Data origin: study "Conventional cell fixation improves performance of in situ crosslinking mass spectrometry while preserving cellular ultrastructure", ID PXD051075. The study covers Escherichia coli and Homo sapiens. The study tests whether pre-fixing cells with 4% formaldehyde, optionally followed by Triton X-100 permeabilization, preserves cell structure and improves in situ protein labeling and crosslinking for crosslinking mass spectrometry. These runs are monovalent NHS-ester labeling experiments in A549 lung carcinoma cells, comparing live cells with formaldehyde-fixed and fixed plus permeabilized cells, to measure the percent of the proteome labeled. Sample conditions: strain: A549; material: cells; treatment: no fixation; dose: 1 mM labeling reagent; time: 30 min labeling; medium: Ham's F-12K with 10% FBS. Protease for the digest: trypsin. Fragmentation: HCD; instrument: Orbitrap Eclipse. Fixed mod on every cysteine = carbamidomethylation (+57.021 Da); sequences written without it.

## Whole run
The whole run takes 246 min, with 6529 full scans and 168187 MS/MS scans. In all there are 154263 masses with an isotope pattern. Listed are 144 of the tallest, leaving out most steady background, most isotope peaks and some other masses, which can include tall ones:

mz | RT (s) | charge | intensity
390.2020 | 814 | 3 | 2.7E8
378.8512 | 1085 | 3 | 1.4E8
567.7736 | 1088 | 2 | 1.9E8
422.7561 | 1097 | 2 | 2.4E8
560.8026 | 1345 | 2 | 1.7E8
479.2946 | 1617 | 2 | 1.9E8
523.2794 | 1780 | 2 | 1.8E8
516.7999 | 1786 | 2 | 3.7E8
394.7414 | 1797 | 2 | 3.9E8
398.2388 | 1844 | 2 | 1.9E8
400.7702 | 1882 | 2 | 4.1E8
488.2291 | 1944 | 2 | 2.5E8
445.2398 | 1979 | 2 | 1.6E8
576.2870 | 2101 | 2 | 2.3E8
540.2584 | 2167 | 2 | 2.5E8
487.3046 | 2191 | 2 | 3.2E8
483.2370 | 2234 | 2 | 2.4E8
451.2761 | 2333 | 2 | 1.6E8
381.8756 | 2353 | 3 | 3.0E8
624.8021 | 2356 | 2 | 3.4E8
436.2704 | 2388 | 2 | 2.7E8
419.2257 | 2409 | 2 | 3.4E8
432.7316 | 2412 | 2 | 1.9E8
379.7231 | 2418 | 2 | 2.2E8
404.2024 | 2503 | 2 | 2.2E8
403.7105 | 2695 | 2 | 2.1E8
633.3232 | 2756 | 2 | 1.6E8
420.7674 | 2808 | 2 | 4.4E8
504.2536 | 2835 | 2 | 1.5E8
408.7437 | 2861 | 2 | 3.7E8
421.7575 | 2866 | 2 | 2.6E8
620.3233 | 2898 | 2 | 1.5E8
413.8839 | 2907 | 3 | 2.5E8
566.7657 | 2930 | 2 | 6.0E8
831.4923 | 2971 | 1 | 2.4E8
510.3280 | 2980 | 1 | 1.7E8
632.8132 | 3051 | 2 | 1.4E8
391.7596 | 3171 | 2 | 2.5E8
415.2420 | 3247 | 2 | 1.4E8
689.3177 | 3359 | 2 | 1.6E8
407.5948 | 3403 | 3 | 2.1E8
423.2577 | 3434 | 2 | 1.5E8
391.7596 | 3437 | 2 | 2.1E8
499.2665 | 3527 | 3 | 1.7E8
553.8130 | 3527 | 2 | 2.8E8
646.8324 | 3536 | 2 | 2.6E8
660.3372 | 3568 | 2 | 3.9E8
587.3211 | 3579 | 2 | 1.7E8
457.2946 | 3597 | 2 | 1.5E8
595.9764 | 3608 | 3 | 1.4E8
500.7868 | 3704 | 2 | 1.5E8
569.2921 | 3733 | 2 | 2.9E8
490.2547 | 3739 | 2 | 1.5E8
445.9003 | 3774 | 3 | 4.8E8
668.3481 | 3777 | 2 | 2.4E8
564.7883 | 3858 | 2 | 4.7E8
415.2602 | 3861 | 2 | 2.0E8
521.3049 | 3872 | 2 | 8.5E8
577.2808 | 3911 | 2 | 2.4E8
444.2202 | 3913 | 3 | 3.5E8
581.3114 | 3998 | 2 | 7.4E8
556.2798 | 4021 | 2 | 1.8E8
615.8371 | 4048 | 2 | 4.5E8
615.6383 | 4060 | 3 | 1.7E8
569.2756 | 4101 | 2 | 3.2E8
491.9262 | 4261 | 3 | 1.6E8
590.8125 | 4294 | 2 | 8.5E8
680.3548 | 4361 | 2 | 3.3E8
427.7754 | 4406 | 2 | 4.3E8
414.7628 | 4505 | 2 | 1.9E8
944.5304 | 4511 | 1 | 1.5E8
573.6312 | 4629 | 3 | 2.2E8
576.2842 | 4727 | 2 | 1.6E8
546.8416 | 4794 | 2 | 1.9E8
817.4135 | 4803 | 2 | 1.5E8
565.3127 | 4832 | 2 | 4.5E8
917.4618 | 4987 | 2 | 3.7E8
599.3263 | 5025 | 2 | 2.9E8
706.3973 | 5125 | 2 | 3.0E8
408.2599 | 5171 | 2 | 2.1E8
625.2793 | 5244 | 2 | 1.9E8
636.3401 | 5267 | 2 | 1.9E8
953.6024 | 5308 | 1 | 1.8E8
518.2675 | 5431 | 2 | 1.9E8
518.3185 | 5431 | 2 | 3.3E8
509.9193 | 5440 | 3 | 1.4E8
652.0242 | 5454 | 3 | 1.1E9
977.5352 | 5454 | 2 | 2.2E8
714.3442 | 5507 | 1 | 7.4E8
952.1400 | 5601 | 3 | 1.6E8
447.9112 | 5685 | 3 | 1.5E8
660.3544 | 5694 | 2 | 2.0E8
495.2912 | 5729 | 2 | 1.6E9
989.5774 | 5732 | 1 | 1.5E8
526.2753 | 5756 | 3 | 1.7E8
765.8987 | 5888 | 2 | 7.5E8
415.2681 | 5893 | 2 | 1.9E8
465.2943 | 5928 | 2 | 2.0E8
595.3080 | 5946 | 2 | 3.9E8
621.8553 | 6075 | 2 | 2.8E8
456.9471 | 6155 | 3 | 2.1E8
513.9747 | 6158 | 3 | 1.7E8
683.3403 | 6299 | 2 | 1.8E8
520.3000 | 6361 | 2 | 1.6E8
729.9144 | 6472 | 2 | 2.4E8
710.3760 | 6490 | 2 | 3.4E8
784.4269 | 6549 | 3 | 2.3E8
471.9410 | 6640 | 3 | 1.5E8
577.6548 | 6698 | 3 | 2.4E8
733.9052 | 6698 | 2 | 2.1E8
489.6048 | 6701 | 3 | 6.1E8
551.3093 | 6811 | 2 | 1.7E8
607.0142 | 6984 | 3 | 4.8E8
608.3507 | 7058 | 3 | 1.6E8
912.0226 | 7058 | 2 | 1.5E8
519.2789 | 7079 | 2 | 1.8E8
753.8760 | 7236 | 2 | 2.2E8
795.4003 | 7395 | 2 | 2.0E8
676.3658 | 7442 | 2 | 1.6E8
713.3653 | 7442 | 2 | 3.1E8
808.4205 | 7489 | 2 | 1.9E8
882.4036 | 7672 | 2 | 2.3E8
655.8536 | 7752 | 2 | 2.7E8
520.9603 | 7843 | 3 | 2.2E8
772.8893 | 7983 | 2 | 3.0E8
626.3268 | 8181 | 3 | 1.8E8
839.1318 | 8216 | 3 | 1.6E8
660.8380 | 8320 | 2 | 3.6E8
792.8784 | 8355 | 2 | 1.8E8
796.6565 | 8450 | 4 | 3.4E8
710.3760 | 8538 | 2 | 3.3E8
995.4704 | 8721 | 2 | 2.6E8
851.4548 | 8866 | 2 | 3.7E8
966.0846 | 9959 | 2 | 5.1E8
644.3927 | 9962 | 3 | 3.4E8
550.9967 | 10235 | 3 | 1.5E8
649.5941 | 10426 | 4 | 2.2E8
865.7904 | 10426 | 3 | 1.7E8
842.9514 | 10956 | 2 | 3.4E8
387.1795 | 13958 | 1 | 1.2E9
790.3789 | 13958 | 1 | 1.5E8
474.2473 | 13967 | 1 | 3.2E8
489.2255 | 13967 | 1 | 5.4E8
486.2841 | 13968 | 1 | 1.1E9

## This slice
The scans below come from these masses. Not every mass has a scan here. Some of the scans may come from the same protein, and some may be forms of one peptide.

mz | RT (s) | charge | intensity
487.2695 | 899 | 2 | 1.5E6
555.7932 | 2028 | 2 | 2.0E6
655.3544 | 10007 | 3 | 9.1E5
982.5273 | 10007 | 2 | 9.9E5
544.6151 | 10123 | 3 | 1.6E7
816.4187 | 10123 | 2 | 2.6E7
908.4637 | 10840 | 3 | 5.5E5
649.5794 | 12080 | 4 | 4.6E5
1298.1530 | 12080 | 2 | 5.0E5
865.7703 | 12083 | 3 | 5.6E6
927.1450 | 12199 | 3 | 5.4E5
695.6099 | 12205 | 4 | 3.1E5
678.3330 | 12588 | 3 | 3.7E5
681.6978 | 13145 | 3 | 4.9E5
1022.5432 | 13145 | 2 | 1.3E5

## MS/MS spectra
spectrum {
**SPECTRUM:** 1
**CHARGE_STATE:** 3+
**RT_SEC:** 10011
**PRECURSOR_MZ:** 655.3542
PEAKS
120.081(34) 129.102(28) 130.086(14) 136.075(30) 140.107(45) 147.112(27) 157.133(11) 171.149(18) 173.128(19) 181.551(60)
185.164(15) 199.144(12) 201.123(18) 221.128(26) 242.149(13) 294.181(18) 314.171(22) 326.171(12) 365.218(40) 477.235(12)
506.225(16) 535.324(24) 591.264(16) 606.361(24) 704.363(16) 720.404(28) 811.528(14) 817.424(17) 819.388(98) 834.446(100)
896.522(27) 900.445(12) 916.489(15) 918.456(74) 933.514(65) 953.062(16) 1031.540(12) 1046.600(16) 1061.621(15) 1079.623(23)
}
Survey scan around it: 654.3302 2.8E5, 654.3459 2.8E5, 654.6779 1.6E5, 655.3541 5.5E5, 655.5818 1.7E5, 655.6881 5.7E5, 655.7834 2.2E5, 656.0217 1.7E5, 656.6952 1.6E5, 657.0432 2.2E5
Likeliest peptide: K[Propionyl]EYGGLDVLVNNAGIAFK, 0.45 or [Propionyl]-KEYGGLDVLVNNAGIAFK, 0.40
Matched peaks (best match): 147.112: y1, 294.181: y2, 365.218: y3, 535.324: y5, 606.361: y6, 720.404: y7, 834.446: y8, 933.514: y9, 1046.600: y10, 314.171: b2, 477.235: b3, 704.363: b6, 819.388: b7, 918.456: b8, 1031.540: b9, 129.102: y1-H2O, 130.086: y1-NH3, 817.424: y8-NH3, 916.489: y9-NH3, 900.445: b8-H2O, 157.133: a1, 242.149: internal-AGI, 120.081: imm F, 136.075: imm Y

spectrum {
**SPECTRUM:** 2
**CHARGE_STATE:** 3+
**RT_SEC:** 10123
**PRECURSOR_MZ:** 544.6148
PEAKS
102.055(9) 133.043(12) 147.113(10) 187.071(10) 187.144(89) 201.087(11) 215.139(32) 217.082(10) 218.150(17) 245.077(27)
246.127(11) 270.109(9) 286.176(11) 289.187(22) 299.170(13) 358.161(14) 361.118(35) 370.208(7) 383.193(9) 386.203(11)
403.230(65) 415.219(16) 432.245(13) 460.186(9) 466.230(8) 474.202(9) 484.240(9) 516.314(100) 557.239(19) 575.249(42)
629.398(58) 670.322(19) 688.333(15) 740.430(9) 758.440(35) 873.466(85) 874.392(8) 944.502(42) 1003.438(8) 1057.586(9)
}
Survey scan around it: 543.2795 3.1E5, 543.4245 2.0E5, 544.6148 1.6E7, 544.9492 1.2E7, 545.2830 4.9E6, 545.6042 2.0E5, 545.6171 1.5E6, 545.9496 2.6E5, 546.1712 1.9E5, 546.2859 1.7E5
Likeliest peptide: TIAECLADELINAAK, 0.99
Matched peaks: 147.113: y1, 218.150: y2, 289.187: y3, 403.230: y4, 516.314: y5, 629.398: y6, 758.440: y7, 873.466: y8, 944.502: y9, 1057.586: y10, 215.139: b2, 286.176: b3, 415.219: b4, 575.249: b5, 688.333: b6, 874.392: b8, 1003.438: b9, 386.203: y4-NH3, 740.430: y7-H2O, 557.239: b5-H2O, 670.322: b6-H2O, 187.144: a2, 187.071: internal-AD, 201.087: internal-AE, 217.082: internal-DE-CO, 245.077: internal-DE, 299.170: internal-INA, 358.161: internal-DEL, 361.118: internal-AEC, 370.208: internal-INAA, 460.186: internal-CLAD, 474.202: internal-IAEC, 102.055: imm E, 133.043: imm C(cam)

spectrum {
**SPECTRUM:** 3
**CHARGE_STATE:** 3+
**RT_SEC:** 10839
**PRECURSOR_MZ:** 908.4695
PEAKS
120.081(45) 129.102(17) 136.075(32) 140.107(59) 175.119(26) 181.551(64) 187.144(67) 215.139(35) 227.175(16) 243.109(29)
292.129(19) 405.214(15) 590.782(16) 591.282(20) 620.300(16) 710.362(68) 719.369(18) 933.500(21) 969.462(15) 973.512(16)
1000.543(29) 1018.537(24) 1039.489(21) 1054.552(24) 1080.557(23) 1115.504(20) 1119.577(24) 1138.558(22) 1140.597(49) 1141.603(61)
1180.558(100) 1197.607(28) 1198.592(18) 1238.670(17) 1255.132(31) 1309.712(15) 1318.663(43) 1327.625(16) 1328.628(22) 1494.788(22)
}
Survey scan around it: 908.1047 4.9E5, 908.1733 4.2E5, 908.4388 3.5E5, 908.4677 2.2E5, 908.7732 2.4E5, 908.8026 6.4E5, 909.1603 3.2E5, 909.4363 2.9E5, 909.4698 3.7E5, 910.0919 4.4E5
Likeliest peptide: TIAECLADELINAAK[Propionyl]GSSNSYAIKK, 0.40
Matched peaks: 1054.552: y10, 1238.670: y11, 1309.712: y12, 1494.788: y14, 1018.537: y19(2+), 1255.132: y23(2+), 215.139: b2, 129.102: y1-H2O, 187.144: a2, 136.075: imm Y

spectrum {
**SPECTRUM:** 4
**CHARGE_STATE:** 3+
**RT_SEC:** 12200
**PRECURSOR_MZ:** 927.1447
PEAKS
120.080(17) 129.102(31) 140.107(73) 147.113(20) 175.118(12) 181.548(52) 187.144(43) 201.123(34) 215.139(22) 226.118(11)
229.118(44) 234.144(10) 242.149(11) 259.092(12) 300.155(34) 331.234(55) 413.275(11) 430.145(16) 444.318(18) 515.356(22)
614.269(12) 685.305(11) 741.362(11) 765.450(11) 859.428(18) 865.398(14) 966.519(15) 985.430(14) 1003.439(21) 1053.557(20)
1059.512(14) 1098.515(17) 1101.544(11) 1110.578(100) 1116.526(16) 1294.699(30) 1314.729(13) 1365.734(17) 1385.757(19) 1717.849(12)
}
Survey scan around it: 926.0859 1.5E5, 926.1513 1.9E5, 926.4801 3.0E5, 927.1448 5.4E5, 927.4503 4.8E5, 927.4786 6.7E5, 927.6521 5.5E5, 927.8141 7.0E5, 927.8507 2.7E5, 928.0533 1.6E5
Compared with scan 2, the neutral mass is about 1147.59 Da heavier. The peaks in common include scan 2's b2, b9 and y1. Moved by the same mass: scan 2's y2 to 1365.734 (y12 here).
Likeliest peptide: TIAECLADELINAAK[Propionyl]GSSNSYAIK[Propionyl]K, 0.90
Matched peaks: 147.113: y1, 331.234: y2, 444.318: y3, 515.356: y4, 765.450: y6, 966.519: y8, 1053.557: y9, 1110.578: y10, 1294.699: y11, 1365.734: y12, 215.139: b2, 1003.439: b9, 1116.526: b10, 129.102: y1-H2O, 741.362: b7-H2O, 985.430: b9-H2O, 1098.515: b10-H2O, 187.144: a2, 242.149: internal-K[Propionyl]G, 300.155: internal-LAD

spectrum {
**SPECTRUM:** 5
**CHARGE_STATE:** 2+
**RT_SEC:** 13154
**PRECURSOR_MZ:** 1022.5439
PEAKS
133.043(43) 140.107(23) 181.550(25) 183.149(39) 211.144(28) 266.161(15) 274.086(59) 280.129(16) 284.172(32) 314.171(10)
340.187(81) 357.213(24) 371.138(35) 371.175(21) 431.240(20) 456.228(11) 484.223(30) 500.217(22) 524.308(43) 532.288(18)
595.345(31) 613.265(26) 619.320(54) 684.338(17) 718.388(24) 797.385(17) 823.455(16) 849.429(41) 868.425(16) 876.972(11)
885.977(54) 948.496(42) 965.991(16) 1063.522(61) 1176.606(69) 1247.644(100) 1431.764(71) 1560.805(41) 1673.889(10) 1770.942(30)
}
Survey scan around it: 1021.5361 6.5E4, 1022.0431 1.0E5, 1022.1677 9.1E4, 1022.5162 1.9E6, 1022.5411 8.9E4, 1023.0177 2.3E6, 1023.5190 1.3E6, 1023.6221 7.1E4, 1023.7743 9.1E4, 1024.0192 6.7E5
Likeliest peptide: NIKTIAECLADELINAAK[Propionyl] with an M+1 precursor, 0.30
Matched peaks: 133.043: imm C(cam)

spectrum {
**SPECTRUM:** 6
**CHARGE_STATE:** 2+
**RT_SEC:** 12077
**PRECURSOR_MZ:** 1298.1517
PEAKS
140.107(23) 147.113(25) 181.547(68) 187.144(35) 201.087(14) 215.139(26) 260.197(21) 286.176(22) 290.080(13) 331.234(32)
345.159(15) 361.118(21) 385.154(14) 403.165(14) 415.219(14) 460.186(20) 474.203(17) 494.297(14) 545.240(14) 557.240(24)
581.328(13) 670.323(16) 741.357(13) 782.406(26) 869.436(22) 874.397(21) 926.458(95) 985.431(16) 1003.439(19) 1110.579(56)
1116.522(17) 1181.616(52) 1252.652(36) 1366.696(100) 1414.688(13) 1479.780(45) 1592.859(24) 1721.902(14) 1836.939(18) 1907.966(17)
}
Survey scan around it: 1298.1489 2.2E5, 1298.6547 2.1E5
Compared with scan 4, this peptide measures about 184.12 Da lighter. The peaks in common include scan 4's b2, b9, b10 and y1. Shifted by that mass: scan 4's y3 to 260.197 (y2 here), y4 to 331.234 (y3 here), y6 to 581.328 (y5 here), y8 to 782.406 (y7 here), y9 to 869.436 (y8 here).
Likeliest peptide: TIAECLADELINAAK[Propionyl]GSSNSYAIK, 0.90
Matched peaks: 147.113: y1, 260.197: y2, 331.234: y3, 494.297: y4, 581.328: y5, 782.406: y7, 869.436: y8, 926.458: y9, 1110.579: y10, 1181.616: y11, 1252.652: y12, 1366.696: y13, 1479.780: y14, 1592.859: y15, 1721.902: y16, 1836.939: y17, 1907.966: y18, 215.139: b2, 286.176: b3, 415.219: b4, 874.397: b8, 1003.439: b9, 1116.522: b10, 1414.688: b13, 557.240: b5-H2O, 670.323: b6-H2O, 741.357: b7-H2O, 985.431: b9-H2O, 187.144: a2, 201.087: internal-AE, 290.080: internal-EC, 345.159: internal-CLA, 361.118: internal-AEC, 385.154: internal-ECL-H2O, 403.165: internal-ECL, 460.186: internal-CLAD, 474.203: internal-IAEC

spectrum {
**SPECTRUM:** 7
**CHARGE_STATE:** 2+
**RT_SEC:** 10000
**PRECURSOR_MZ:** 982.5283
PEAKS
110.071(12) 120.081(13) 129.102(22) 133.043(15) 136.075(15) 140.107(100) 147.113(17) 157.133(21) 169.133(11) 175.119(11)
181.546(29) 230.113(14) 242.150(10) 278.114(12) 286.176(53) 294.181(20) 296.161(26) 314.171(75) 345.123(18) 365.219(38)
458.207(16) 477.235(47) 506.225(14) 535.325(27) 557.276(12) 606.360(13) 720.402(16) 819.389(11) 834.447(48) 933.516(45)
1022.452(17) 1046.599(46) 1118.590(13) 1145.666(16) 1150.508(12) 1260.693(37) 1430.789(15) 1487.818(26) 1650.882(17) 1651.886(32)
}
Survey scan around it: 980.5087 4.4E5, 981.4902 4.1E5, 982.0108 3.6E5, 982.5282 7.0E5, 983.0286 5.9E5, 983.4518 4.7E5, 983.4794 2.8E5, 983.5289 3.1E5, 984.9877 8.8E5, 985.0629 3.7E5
Likeliest peptide: K[Propionyl]EYGGLDVLVNNAGIAFK, 0.85
Matched peaks: 147.113: y1, 294.181: y2, 365.219: y3, 535.325: y5, 606.360: y6, 720.402: y7, 834.447: y8, 933.516: y9, 1046.599: y10, 1145.666: y11, 1260.693: y12, 1430.789: y14, 1487.818: y15, 1650.882: y16, 314.171: b2, 477.235: b3, 819.389: b7, 129.102: y1-H2O, 296.161: b2-H2O, 157.133: a1, 286.176: a2, 242.150: internal-AGI, 278.114: internal-YGG, 120.081: imm F, 136.075: imm Y, 1651.886: y16+i

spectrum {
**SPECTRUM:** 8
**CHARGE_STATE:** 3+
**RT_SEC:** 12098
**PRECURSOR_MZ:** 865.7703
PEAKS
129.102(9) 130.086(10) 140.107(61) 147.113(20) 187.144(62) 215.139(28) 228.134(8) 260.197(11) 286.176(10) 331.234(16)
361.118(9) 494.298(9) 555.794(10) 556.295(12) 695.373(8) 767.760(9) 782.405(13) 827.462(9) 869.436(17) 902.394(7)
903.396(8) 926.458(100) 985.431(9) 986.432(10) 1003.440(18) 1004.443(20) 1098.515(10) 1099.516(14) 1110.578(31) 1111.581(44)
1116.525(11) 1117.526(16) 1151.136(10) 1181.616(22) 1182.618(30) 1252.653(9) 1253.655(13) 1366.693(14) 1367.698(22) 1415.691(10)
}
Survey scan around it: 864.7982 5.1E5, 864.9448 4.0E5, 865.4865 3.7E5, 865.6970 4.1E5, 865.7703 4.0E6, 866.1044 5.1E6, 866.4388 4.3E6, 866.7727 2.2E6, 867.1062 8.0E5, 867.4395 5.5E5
Same neutral mass as scan 6, at another charge and at about the same time. Shared peaks include scan 6's y4, y7, y8, y9, y10, y11, y12 and y13.
Likeliest peptide: TIAECLADELINAAK[Propionyl]GSSNSYAIK, 0.90
Matched peaks: 147.113: y1, 260.197: y2, 331.234: y3, 494.298: y4, 695.373: y6, 782.405: y7, 869.436: y8, 926.458: y9, 1110.578: y10, 555.794: y10(2+), 1181.616: y11, 1252.653: y12, 1366.693: y13, 215.139: b2, 286.176: b3, 1003.440: b9, 1116.525: b10, 129.102: y1-H2O, 130.086: y1-NH3, 985.431: b9-H2O, 1098.515: b10-H2O, 187.144: a2, 228.134: internal-IN, 361.118: internal-AEC, 556.295: y10(2+)+i, 986.432: b9-H2O+i, 1004.443: b9+i, 1182.618: y11+i, 1253.655: y12+i, 1367.698: y13+i

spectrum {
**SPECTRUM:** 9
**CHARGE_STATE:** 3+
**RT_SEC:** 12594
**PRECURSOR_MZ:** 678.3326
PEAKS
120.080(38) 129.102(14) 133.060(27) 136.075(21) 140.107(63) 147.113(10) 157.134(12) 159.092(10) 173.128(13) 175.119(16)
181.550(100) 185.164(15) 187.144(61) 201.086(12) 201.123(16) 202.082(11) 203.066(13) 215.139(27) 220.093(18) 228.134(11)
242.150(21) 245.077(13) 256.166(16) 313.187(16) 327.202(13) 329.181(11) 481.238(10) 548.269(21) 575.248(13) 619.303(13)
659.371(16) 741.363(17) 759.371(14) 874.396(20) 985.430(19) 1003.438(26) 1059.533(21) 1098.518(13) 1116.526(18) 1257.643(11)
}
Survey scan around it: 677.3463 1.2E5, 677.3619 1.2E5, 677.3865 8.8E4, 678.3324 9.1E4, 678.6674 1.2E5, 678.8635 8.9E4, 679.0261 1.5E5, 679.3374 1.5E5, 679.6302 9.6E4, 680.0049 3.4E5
Against scan 6, the neutral mass is about 562.31 Da lighter. The peaks in common include scan 6's b2, b8, b9 and b10. Shifted by that mass: that scan's y7 to 220.093 (y2 here), y10 to 548.269 (y5 here), y11 to 619.303 (y6 here).
Likeliest peptide: TIAECLADELINAAK[Propionyl]GSSN, 0.90
Matched peaks: 133.060: y1, 220.093: y2, 548.269: y5, 619.303: y6, 215.139: b2, 575.248: b5, 759.371: b7, 874.396: b8, 1003.438: b9, 1116.526: b10, 202.082: y2-H2O, 203.066: y2-NH3, 741.363: b7-H2O, 985.430: b9-H2O, 1098.518: b10-H2O, 187.144: a2, 313.187: internal-AK[Propionyl]G, 327.202: internal-AAK[Propionyl], 329.181: internal-K[Propionyl]GS

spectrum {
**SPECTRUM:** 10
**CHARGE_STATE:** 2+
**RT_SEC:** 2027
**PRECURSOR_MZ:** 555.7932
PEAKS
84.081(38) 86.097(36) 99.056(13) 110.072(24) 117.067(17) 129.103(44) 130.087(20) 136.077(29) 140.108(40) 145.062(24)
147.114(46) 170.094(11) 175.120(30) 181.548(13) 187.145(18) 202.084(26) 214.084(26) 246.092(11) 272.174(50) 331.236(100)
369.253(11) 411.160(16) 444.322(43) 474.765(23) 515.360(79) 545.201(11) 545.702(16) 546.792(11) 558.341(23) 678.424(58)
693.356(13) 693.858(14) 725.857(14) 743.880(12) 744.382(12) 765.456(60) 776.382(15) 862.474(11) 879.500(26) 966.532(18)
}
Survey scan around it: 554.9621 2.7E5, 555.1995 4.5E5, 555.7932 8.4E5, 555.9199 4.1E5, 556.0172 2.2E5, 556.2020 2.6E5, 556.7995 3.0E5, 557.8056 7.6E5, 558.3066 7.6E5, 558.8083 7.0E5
Compared with scan 4, the neutral mass is about 1668.84 Da lighter. Recurring here: that scan's y1, y2, y3, y4, y6 and y8.
Likeliest peptide: GSSNSYAIK[Propionyl]K, 0.90
Matched peaks: 147.114: y1, 331.236: y2, 444.322: y3, 515.360: y4, 678.424: y5, 765.456: y6, 879.500: y7, 966.532: y8, 145.062: b2, 129.103: y1-H2O, 130.087: y1-NH3, 862.474: y7-NH3, 474.765: y8-H2O(2+), 214.084: b3-H2O, 117.067: a2, 546.792: parent-H2O(2+), 202.084: internal-SN, 369.253: internal-AIK[Propionyl], 84.081: imm K-NH3, 86.097: imm L/I, 136.077: imm Y

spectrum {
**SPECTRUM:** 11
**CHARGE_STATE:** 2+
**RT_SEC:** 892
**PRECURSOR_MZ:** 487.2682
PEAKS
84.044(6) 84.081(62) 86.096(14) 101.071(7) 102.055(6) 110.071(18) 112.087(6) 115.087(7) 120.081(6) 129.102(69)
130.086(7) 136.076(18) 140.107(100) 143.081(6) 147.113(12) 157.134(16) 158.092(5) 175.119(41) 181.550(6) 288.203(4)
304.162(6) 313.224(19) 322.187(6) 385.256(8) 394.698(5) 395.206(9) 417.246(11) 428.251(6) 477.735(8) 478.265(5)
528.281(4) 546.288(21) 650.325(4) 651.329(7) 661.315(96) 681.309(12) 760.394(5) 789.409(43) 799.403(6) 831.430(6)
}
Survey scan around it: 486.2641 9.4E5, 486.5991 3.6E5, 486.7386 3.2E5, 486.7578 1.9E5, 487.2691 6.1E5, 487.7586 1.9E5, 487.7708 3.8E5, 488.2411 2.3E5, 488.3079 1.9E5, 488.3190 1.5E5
Likeliest peptide: K[Propionyl]KDELER, 0.60 or [Propionyl]-KKDELER, 0.30
Matched peaks (best match): 175.119: y1, 304.162: y2, 417.246: y3, 546.288: y4, 661.315: y5, 789.409: y6, 395.206: y6(2+), 313.224: b2, 428.251: b3, 158.092: y1-NH3, 528.281: y4-H2O, 157.134: a1, 478.265: parent-H2O(2+), 84.044: imm E-H2O, 84.081: imm K-NH3, 86.096: imm L/I, 102.055: imm E, 112.087: imm R-NH3

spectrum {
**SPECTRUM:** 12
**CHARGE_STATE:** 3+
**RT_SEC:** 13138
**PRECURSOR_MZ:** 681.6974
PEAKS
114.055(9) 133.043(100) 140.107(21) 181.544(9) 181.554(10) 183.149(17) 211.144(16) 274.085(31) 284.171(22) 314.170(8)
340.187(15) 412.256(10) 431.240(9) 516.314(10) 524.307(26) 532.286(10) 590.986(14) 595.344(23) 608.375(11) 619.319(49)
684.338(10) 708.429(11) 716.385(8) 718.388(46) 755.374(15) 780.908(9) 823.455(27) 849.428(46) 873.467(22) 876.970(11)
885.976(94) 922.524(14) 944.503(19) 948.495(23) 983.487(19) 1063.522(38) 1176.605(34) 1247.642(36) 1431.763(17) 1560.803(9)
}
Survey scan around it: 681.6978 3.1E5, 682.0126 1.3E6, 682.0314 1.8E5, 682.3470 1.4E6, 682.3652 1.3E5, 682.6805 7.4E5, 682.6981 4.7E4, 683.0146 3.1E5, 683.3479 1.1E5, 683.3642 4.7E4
Likeliest peptide: NIK[Propionyl]TIAECLADELINAAK, 0.40
Matched peaks: 516.314: y5, 873.467: y8, 944.503: y9, 412.256: b3, 608.375: b5-H2O, 755.374: b13-H2O(2+), 133.043: imm C(cam)

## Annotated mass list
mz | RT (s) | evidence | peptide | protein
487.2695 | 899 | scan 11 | K[Propionyl]KDELER (site uncertain) | RPS5
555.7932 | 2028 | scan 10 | GSSNSYAIK[Propionyl]K | RPS5
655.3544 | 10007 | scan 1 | K[Propionyl]EYGGLDVLVNNAGIAFK (site uncertain) | CBR1
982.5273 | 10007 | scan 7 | K[Propionyl]EYGGLDVLVNNAGIAFK | CBR1
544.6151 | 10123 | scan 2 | TIAECLADELINAAK | RPS5
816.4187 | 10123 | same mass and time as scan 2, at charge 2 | TIAECLADELINAAK | RPS5
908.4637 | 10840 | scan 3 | TIAECLADELINAAK[Propionyl]GSSNSYAIKK (only a guess) | RPS5, if the peptide is right
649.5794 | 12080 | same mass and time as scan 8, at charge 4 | TIAECLADELINAAK[Propionyl]GSSNSYAIK | RPS5
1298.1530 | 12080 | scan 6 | TIAECLADELINAAK[Propionyl]GSSNSYAIK | RPS5
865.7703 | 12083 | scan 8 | TIAECLADELINAAK[Propionyl]GSSNSYAIK | RPS5
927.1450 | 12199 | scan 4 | TIAECLADELINAAK[Propionyl]GSSNSYAIK[Propionyl]K | RPS5
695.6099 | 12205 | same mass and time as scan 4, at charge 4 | TIAECLADELINAAK[Propionyl]GSSNSYAIK[Propionyl]K | RPS5
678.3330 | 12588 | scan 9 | TIAECLADELINAAK[Propionyl]GSSN | RPS5
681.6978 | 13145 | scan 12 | NIK[Propionyl]TIAECLADELINAAK (only a guess) | RPS5, if the peptide is right
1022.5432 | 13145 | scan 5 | NIKTIAECLADELINAAK[Propionyl] with an M+1 precursor (only a guess) | RPS5, if the peptide is right

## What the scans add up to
- Scans 2, 4, 6, 8, 9, 10 and 11: 6 peptides of Small ribosomal subunit protein uS7 (RPS5, P46782). These scans cover residues 168-198 of its 204 residues. Scans 3, 5 and 12 may belong here too.